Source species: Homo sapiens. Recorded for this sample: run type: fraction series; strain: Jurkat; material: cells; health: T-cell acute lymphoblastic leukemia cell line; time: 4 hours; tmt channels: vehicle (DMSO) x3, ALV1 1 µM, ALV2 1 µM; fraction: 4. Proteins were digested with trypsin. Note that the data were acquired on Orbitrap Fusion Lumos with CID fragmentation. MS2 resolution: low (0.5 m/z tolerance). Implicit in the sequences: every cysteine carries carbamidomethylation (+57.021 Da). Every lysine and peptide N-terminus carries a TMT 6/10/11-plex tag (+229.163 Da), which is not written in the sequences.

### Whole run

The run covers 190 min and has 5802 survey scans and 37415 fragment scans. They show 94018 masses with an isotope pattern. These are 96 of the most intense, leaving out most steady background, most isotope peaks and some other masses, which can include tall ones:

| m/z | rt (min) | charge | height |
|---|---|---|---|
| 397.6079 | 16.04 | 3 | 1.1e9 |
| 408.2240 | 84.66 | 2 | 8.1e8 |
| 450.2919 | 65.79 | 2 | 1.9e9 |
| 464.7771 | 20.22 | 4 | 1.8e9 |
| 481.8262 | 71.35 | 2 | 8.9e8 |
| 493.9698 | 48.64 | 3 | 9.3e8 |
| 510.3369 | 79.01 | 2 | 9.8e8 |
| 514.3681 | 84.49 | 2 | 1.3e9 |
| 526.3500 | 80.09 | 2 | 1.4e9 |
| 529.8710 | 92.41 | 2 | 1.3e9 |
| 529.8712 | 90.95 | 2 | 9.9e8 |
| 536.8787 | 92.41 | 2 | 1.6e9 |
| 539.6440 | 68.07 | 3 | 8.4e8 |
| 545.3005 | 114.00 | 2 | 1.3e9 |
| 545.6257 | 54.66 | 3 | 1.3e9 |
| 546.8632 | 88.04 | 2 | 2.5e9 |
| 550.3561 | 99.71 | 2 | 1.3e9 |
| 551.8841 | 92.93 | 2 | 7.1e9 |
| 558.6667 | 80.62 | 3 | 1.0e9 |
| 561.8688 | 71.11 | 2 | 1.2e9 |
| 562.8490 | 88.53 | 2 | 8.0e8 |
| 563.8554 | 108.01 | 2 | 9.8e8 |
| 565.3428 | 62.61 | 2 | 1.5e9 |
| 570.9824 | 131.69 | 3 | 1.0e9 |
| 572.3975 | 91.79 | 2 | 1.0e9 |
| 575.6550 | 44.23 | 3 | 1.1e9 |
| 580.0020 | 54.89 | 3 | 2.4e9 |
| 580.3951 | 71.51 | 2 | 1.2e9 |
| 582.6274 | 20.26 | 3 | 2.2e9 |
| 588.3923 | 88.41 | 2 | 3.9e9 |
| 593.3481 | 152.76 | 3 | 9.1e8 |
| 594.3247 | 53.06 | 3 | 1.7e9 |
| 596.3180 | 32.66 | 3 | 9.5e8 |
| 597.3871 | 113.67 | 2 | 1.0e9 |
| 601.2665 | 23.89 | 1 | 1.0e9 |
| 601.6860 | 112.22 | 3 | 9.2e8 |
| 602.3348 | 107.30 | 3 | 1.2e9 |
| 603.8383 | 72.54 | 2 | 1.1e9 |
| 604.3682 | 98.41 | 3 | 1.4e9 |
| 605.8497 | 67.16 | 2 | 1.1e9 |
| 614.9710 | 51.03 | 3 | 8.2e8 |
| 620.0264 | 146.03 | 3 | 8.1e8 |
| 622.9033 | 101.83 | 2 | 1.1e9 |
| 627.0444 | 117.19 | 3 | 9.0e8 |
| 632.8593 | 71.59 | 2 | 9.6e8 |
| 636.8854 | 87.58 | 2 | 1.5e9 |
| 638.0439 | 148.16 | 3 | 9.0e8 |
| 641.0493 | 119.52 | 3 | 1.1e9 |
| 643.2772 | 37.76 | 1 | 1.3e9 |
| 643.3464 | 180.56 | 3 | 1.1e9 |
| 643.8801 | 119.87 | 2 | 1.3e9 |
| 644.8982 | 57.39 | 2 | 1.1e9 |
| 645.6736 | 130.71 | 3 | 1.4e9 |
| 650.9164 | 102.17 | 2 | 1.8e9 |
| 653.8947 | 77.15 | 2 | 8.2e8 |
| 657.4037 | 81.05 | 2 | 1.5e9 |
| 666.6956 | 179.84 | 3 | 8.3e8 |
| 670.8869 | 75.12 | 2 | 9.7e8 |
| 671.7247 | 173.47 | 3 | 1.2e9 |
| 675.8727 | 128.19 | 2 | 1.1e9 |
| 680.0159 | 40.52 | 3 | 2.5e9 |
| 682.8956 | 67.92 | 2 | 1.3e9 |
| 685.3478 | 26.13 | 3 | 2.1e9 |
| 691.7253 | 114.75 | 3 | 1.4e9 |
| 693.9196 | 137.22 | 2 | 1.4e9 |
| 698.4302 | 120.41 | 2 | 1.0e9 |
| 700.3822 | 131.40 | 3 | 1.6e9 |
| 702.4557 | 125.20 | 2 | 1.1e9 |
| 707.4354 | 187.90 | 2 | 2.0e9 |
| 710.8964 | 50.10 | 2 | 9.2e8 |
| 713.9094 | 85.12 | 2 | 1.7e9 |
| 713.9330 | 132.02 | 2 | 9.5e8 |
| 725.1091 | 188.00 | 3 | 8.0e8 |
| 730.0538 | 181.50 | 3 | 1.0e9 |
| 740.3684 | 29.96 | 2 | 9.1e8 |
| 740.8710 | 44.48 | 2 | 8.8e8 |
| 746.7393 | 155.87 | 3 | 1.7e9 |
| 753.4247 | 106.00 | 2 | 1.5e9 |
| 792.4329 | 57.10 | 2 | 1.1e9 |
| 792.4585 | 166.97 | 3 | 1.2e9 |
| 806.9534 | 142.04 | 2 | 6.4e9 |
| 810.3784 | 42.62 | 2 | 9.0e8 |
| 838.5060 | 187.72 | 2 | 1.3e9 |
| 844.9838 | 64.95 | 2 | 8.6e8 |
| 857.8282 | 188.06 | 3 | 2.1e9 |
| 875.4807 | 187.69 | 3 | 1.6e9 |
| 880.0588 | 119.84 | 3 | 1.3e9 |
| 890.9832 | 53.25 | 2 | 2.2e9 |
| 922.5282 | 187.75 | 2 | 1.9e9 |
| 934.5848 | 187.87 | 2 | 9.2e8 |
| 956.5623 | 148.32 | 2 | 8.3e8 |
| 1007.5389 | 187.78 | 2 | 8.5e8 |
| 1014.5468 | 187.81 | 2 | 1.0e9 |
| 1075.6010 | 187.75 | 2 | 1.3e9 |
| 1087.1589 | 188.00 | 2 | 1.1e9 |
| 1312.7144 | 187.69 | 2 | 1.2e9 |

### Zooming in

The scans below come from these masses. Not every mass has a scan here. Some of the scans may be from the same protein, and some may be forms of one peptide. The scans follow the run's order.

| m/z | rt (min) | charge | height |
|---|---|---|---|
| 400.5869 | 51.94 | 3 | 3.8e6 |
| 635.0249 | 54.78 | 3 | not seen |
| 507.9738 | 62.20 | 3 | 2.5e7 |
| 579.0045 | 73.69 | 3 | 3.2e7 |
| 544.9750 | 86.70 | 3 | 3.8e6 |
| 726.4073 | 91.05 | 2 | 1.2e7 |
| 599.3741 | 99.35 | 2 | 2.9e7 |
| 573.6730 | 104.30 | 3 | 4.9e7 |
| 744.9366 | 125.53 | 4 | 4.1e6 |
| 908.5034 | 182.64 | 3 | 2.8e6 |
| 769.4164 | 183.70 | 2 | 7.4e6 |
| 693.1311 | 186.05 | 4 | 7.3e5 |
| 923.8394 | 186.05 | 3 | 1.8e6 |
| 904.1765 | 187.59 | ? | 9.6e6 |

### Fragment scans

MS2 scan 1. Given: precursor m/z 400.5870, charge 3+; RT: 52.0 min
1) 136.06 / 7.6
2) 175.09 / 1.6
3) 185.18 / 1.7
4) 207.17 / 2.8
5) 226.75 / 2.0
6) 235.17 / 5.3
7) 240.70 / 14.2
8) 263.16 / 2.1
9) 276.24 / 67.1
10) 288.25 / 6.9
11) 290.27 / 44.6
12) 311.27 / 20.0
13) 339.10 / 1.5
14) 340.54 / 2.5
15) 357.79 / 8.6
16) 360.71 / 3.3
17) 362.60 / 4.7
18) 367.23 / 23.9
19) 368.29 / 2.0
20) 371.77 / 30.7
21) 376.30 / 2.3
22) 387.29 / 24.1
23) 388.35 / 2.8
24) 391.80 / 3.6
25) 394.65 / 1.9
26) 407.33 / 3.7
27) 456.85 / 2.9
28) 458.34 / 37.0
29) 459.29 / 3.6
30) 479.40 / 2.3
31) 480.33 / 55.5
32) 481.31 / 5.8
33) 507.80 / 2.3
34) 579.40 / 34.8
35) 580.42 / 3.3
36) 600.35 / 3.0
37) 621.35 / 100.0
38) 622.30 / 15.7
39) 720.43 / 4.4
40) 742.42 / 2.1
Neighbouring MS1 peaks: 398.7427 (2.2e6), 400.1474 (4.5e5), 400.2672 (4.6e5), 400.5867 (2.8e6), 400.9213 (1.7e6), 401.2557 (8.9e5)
Peptide: HLVYAVIR - 99%
Fragment matches: y1 (175.09) | y2 (288.25) | y3 (387.29) | y4 (458.34) | y5 (621.35) | y5^2 (311.27) | y6 (720.43) | y6^2 (360.71) | b1 (367.23) | b2 (480.33) | b2^2 (240.70) | b3 (579.40) | b3^2 (290.27) | b4 (742.42) | b4^2 (371.77) | b5^2 (407.33) | b6^2 (456.85) | immonium Y (136.06) | b1 M+1 (368.29) | y3 M+1 (388.35) | y4 M+1 (459.29) | b2 M+1 (481.31) | b3 M+1 (580.42) | y5 M+1 (622.30)

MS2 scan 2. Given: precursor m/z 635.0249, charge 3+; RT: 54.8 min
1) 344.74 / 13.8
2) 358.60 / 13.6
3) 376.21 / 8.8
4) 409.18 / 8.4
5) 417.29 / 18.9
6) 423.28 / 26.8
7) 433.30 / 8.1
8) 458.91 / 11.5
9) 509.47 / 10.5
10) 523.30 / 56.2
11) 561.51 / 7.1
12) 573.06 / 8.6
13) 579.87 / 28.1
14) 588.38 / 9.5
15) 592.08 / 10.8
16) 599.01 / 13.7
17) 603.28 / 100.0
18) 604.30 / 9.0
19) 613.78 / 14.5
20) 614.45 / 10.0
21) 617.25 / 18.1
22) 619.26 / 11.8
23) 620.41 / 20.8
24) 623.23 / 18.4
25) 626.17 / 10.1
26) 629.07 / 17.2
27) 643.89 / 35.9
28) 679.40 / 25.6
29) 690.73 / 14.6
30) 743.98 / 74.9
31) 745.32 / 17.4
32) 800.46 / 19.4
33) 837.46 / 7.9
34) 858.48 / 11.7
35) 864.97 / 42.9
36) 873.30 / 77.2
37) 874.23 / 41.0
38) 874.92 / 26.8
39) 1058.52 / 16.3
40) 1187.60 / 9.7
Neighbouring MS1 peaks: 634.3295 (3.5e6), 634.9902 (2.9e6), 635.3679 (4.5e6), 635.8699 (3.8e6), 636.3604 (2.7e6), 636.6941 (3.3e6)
Peptide: KEEAEIQAELER - 99%
Fragment matches: y3 (417.29) | y5 (617.25) | y6 (745.32) | y7 (858.48) | y9 (1058.52) | y10 (1187.60) | b3^2 (423.28) | b4^2 (458.91) | b5^2 (523.30) | b6^2 (579.87) | b7^2 (643.89) | b8^2 (679.40) | b9^2 (743.98) | b10^2 (800.46) | b11^2 (864.97) | prec-18^3 (629.07)

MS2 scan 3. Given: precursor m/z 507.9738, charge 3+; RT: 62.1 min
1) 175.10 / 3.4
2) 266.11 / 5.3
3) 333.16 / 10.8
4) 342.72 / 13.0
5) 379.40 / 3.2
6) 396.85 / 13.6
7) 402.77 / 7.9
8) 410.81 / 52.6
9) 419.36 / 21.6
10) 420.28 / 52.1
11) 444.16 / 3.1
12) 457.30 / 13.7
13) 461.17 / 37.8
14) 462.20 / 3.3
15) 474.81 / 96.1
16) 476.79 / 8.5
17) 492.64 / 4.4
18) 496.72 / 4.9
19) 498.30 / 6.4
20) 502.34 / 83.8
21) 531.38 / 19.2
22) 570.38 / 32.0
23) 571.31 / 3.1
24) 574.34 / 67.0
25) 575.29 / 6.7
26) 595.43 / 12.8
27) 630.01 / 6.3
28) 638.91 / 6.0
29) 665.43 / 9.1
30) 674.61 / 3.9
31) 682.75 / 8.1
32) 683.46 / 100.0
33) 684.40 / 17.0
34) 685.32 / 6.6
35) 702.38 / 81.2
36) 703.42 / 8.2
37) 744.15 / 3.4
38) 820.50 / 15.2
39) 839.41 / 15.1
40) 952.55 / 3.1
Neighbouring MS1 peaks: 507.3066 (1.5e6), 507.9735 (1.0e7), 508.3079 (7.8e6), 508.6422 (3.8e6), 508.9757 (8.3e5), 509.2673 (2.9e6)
Peptide: NILLHQLQSAR - 99%
Fragment matches: y1 (175.10) | y3 (333.16) | y4 (461.17) | y5 (574.34) | y6 (702.38) | y7 (839.41) | y7^2 (420.28) | y8 (952.55) | y8^2 (476.79) | b2 (457.30) | b3 (570.38) | b4 (683.46) | b5 (820.50) | b5^2 (410.81) | b6^2 (474.81) | b7^2 (531.38) | b8^2 (595.43) | b9^2 (638.91) | b10^2 (674.61) | y4-17 (444.16) | b9-18^2 (630.01) | y6-18^2 or b4^2 (342.72) | b4-18 or b10-18^2 (665.43) | prec-18^3 (502.34) | y4 M+1 (462.20) | b3 M+1 (571.31) | y5 M+1 (575.29) | b4 M+1 (684.40) | y6 M+1 (703.42)

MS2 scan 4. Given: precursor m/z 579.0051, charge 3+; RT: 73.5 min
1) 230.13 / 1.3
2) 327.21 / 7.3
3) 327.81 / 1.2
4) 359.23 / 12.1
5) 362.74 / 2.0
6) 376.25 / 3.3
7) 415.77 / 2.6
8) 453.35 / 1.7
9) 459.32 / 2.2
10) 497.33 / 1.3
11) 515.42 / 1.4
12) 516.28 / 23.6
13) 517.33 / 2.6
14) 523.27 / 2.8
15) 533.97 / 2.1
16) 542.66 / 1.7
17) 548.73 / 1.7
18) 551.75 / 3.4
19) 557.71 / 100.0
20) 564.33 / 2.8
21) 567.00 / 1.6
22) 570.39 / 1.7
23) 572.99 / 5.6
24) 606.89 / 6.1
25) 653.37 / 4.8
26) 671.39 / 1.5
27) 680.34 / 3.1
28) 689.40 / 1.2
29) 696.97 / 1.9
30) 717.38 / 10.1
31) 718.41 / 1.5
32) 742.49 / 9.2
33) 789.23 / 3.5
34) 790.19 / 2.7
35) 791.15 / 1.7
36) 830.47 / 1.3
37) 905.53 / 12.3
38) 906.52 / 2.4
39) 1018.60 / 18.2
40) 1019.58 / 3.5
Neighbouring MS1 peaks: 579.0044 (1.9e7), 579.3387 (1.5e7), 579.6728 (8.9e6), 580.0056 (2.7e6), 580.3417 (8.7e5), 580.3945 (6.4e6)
Peptide: LGLGTAYIHGM[+15.9949]K - 99%
Fragment matches: y1 (376.25) | y2 (523.27) | y4 (717.38) | y5 (830.47) | y5^2 (415.77) | b4 (570.39) | b5 (671.39) | b6 (742.49) | b7 (905.53) | b8 (1018.60) | b10^2 (606.89) | b11^2 (680.34) | b5-18 (653.37) | b6-18^2 (362.74) | y1-17 or y4^2 (359.23) | prec-18^3 (572.99) | y4 M+1 (718.41) | b7 M+1 (906.52) | b8 M+1 (1019.58)

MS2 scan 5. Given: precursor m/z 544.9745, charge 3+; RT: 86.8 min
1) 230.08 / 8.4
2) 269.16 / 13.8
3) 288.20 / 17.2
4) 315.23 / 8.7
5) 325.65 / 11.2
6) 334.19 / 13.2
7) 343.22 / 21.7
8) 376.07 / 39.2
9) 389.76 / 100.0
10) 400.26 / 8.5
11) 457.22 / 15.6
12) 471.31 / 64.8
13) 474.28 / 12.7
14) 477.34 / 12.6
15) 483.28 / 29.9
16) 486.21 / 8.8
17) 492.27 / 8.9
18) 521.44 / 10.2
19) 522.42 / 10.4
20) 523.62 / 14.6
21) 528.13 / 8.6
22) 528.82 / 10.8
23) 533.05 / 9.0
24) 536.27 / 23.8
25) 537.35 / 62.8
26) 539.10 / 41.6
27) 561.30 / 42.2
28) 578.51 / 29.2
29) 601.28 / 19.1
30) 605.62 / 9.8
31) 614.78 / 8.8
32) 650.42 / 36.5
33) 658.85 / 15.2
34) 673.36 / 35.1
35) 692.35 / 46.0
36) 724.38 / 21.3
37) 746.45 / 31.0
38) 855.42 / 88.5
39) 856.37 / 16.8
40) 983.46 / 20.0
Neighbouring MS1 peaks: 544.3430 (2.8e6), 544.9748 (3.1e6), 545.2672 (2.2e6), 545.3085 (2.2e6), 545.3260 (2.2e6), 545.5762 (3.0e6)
Peptide: LGHIQYMSSIVR - 98%
Fragment matches: y4 (474.28) | y5 (561.30) | y6 (692.35) | y7 (855.42) | y8 (983.46) | y8^2 (492.27) | b1 (343.22) | b2 (400.26) | b3 (537.35) | b3^2 (269.16) | b4 (650.42) | b4^2 (325.65) | b5^2 (389.76) | b6^2 (471.31) | y4-17 (457.22) | y8-18^2 (483.28) | b9-18^2 (614.78) | a1 (315.23) | prec-18^3 (539.10) | y7 M+1 (856.37)

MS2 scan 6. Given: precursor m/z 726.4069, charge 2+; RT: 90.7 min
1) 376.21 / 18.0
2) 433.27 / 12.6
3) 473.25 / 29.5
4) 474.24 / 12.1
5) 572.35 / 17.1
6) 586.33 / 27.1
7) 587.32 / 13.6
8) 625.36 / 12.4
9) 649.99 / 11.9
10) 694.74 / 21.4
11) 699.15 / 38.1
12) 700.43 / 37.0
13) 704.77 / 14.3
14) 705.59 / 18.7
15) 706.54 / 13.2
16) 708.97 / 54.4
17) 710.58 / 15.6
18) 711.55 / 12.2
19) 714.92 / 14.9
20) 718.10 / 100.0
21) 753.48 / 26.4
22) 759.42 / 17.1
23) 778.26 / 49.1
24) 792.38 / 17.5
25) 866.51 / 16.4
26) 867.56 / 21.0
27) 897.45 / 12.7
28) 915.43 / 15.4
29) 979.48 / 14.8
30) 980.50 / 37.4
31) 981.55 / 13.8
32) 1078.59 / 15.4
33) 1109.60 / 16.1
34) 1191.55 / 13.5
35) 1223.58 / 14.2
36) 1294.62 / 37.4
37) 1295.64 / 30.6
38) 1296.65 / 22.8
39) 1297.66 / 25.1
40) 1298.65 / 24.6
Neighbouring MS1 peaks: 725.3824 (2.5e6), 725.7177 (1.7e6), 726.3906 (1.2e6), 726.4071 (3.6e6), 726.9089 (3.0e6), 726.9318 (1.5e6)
Peptide: NEIIQSYLSR - 90%
Fragment matches: y5 (625.36) | y6 (753.48) | y7 (866.51) | y8 (979.48) | b2 (473.25) | b3 (586.33) | b6-17 (897.45) | b2 M+1 (474.24) | b3 M+1 (587.32)

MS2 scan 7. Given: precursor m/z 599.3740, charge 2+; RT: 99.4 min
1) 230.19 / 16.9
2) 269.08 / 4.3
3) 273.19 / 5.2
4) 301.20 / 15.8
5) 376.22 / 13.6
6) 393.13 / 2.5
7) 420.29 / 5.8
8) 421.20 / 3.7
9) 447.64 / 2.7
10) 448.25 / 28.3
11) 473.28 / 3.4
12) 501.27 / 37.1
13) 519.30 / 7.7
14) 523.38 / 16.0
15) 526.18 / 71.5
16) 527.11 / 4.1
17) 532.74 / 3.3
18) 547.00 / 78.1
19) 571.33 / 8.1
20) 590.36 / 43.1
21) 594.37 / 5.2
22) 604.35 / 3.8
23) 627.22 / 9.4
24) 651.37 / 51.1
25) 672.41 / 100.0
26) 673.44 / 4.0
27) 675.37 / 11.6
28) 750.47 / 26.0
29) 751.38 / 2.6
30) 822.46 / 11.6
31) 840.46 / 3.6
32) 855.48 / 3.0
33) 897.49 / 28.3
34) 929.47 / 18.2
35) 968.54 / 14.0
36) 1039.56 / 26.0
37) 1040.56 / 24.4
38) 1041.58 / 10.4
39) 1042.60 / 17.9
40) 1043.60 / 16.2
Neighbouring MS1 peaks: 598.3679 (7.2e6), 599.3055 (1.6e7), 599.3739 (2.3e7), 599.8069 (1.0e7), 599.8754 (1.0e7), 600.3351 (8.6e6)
Peptide: AFVGAFK - 99%
Fragment matches: y1 (376.22) | y2 (523.38) | y3 (594.37) | y4 (651.37) | y5 (750.47) | y6 (897.49) | b1 (301.20) | b2 (448.25) | b4 (604.35) | b5 (675.37) | b6 (822.46) | a1 (273.19) | a2 (420.29) | a3 (519.30) | prec-18^2 (590.36) | y5 M+1 (751.38)

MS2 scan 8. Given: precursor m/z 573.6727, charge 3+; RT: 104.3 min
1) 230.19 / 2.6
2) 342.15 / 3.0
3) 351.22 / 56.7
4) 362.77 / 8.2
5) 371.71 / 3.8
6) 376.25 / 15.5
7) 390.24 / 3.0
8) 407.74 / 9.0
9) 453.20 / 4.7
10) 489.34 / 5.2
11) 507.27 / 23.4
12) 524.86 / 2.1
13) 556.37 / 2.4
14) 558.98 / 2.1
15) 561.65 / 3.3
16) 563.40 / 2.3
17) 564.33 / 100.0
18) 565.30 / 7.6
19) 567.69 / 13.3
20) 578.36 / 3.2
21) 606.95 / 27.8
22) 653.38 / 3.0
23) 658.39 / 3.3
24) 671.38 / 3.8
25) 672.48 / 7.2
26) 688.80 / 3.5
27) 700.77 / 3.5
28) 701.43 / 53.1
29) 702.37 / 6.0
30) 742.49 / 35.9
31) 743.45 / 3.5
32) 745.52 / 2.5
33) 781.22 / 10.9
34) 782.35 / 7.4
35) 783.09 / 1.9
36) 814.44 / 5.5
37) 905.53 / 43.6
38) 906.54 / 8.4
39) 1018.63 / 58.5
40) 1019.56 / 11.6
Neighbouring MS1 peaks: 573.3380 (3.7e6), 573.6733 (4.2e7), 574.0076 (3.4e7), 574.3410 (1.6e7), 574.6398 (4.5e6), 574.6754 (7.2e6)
Relative to scan 4, the neutral mass is about 16.00 Da lighter. The peaks in common include that scan's b5, b6, b7, b8, b10^2 and y1. Moved by the same mass, divided by the ion's charge: scan 4's b11^2 to 672.48, y2 to 507.27, y4 to 701.43, y5 to 814.44, y5^2 to 407.74.
Peptide: LGLGTAYIHGMK - 99%
Fragment matches: y1 (376.25) | y2 (507.27) | y3 (564.33) | y4 (701.43) | y4^2 (351.22) | y5 (814.44) | y5^2 (407.74) | y7^2 (524.86) | y11^2 (688.80) | b5 (671.38) | b6 (742.49) | b6^2 (371.71) | b7 (905.53) | b7^2 (453.20) | b8 (1018.63) | b9^2 (578.36) | b10^2 (606.95) | b11^2 (672.48) | b5-18 (653.38) | b6-18^2 (362.77) | prec-18^3 (567.69) | y3 M+1 (565.30) | y4 M+1 (702.37) | b6 M+1 (743.45) | b7 M+1 (906.54) | b8 M+1 (1019.56)

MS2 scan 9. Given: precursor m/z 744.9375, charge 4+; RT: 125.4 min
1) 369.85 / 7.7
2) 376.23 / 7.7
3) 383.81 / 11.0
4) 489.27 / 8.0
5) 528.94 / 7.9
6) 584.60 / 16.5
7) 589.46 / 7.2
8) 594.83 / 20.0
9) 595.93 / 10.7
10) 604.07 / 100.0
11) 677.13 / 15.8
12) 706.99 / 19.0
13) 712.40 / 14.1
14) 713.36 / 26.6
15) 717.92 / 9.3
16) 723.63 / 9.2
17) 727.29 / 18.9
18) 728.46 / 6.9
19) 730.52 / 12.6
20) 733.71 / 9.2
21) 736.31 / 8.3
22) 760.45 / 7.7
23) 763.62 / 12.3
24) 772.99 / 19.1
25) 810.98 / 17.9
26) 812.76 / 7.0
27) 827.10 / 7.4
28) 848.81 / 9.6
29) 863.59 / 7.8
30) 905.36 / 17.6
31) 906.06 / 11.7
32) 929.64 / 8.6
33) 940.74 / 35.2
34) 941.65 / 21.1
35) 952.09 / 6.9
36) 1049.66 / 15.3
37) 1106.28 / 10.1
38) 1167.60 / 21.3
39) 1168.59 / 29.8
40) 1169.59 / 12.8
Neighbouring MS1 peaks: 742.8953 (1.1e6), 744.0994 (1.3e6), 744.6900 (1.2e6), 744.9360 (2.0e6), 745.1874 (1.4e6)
Peptide: no confident match

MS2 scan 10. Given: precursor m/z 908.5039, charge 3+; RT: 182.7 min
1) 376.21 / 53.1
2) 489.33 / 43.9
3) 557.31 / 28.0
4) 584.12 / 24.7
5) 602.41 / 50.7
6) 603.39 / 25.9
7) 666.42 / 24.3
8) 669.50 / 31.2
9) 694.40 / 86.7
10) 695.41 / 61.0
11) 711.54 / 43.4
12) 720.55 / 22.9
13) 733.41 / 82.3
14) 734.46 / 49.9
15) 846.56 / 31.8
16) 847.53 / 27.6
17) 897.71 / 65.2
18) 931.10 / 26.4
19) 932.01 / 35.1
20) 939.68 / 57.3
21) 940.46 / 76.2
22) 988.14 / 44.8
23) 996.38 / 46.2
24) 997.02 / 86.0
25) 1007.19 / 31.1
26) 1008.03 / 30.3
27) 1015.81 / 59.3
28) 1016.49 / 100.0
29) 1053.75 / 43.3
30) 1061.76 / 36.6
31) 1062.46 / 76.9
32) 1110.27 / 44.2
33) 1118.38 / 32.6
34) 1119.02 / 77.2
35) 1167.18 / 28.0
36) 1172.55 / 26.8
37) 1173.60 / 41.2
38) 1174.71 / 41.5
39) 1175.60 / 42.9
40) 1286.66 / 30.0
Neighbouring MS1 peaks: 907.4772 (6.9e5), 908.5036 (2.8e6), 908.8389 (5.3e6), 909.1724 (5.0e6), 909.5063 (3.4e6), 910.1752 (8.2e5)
Peptide: IITHPNFNGNTLD[-18.0106]NDIMLIK - 35%; alternatively IITHPNFNGNTLDND[-18.0106]IMLIK - 30%; alternatively IITHPNFNGNT[-18.0106]LDNDIMLIK - 15%; alternatively something unlisted - 20%
Fragment matches under the best match: y1 (376.21) | y2 (489.33) | y3 (602.41) | y4 (733.41) | y5 (846.56) | y8 (1172.55) | y16^2 (1015.81) | b3 (557.31) | b4 (694.40) | b8^2 (584.12) | b10^2 (669.50) | b15^2 (939.68) | b16^2 (996.38) | b17^2 (1061.76) | b18^2 (1118.38) | b19^2 (1174.71) | a4 (666.42) | y3 M+1 (603.39) | y4 M+1 (734.46)

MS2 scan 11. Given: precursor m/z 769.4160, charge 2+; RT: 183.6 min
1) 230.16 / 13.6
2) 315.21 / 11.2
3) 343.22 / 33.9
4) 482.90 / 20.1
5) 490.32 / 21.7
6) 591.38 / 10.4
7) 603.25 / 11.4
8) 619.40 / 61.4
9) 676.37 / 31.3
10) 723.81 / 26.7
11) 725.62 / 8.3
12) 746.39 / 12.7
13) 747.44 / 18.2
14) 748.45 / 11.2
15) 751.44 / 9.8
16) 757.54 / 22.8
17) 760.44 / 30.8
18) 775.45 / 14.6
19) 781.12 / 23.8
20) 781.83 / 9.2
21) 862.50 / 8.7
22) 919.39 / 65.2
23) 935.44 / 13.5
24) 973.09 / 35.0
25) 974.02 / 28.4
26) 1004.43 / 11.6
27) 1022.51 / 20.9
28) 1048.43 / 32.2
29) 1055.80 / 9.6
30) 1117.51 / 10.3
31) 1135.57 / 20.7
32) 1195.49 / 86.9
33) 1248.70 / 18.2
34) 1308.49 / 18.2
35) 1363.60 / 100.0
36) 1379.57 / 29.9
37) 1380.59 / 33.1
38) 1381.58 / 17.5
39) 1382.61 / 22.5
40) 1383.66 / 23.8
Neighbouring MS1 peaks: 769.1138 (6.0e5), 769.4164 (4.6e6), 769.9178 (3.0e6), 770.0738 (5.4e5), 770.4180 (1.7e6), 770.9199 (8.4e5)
Peptide: LFEGVCSLLDR - 99%
Fragment matches: y5 (603.25) | y7 (862.50) | y8 (919.39) | y9 (1048.43) | y10 (1195.49) | b1 (343.22) | b2 (490.32) | b3 (619.40) | b4 (676.37) | b5 (775.45) | b6 (935.44) | b7 (1022.51) | b8 (1135.57) | b9 (1248.70) | b10 (1363.60) | y6-17 (746.39) | b7-18 (1004.43) | b8-18 (1117.51) | a1 (315.21) | a3 (591.38) | a5 (747.44) | prec-18^2 (760.44)

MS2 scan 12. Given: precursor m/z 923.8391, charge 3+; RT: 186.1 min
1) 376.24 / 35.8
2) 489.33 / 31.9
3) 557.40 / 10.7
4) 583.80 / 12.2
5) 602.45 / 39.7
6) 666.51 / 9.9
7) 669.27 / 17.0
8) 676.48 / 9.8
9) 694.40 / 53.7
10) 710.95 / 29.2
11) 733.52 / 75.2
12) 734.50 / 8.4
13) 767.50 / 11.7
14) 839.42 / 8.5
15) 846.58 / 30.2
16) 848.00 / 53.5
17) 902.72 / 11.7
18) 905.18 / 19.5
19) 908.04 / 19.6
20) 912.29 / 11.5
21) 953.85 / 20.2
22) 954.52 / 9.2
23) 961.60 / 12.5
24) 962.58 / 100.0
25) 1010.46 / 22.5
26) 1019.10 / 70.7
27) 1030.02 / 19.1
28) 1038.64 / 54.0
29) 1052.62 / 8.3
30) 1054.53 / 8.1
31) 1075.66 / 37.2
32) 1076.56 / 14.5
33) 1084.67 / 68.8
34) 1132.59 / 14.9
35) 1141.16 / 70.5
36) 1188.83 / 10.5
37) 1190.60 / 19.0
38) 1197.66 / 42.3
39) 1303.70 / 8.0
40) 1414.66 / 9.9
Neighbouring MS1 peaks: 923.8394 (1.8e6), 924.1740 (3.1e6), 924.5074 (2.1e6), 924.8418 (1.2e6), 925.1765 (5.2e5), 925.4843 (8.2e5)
Peptide: IITHPNFNGNT[+27.9949]LDNDIMLIK - 90%
Fragment matches: y1 (376.24) | y2 (489.33) | y3 (602.45) | y4 (733.52) | y5 (846.58) | y6 (961.60) | y7 (1075.66) | y8 (1190.60) | y9 (1303.70) | y16^2 (1038.64) | b3 (557.40) | b4 (694.40) | b7 (1052.62) | b8^2 (583.80) | b10^2 (669.27) | b13^2 (848.00) | b14^2 (905.18) | b15^2 (962.58) | b16^2 (1019.10) | b17^2 (1084.67) | b18^2 (1141.16) | b19^2 (1197.66) | b4-18 (676.48) | b19-18^2 (1188.83) | a4 (666.51) | b13-17^2 or b13-18^2 (839.42) | b16-17^2 or b16-18^2 (1010.46) | y16-17^2 or y16-18^2 (1030.02) | y4 M+1 (734.50) | y7 M+1 (1076.56)

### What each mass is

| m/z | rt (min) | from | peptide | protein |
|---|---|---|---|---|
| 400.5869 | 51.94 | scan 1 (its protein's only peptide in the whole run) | HLVYAVIR | SGTB (rests on one peptide) |
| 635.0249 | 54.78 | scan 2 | KEEAEIQAELER | TLK2 (or a close relative) |
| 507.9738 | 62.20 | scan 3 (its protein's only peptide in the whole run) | NILLHQLQSAR | OAS2 (rests on one peptide) |
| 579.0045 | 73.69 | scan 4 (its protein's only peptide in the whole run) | LGLGTAYIHGM[+15.9949]K | DPM1 (rests on one peptide) |
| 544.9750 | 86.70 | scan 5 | LGHIQYMSSIVR | NBEAL2 |
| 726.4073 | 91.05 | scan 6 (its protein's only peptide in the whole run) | NEIIQSYLSR | MED26 (rests on one peptide) |
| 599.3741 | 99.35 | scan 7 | AFVGAFK | NBEAL2 |
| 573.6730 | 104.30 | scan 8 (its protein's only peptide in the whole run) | LGLGTAYIHGMK | DPM1 (rests on one peptide) |
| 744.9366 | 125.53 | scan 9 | no label | - |
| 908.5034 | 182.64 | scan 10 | IITHPNFNGNTLD[-18.0106]NDIMLIK (site uncertain) | Trypsin (P00761) of Sus scrofa, a contaminant |
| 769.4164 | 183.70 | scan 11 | LFEGVCSLLDR | NBEAL2 |
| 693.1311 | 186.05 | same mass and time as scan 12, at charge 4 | IITHPNFNGNT[+27.9949]LDNDIMLIK | Trypsin (P00761) of Sus scrofa, a contaminant |
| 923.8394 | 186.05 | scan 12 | IITHPNFNGNT[+27.9949]LDNDIMLIK | Trypsin (P00761) of Sus scrofa, a contaminant |
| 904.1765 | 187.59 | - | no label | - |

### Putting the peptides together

- Scans 5, 7 and 11: 3 peptides of Neurobeachin-like protein 2 (NBEAL2, Q6ZNJ1). These scans cover residues 29-35, 1039-1050 and 1549-1559 of its 2754 residues.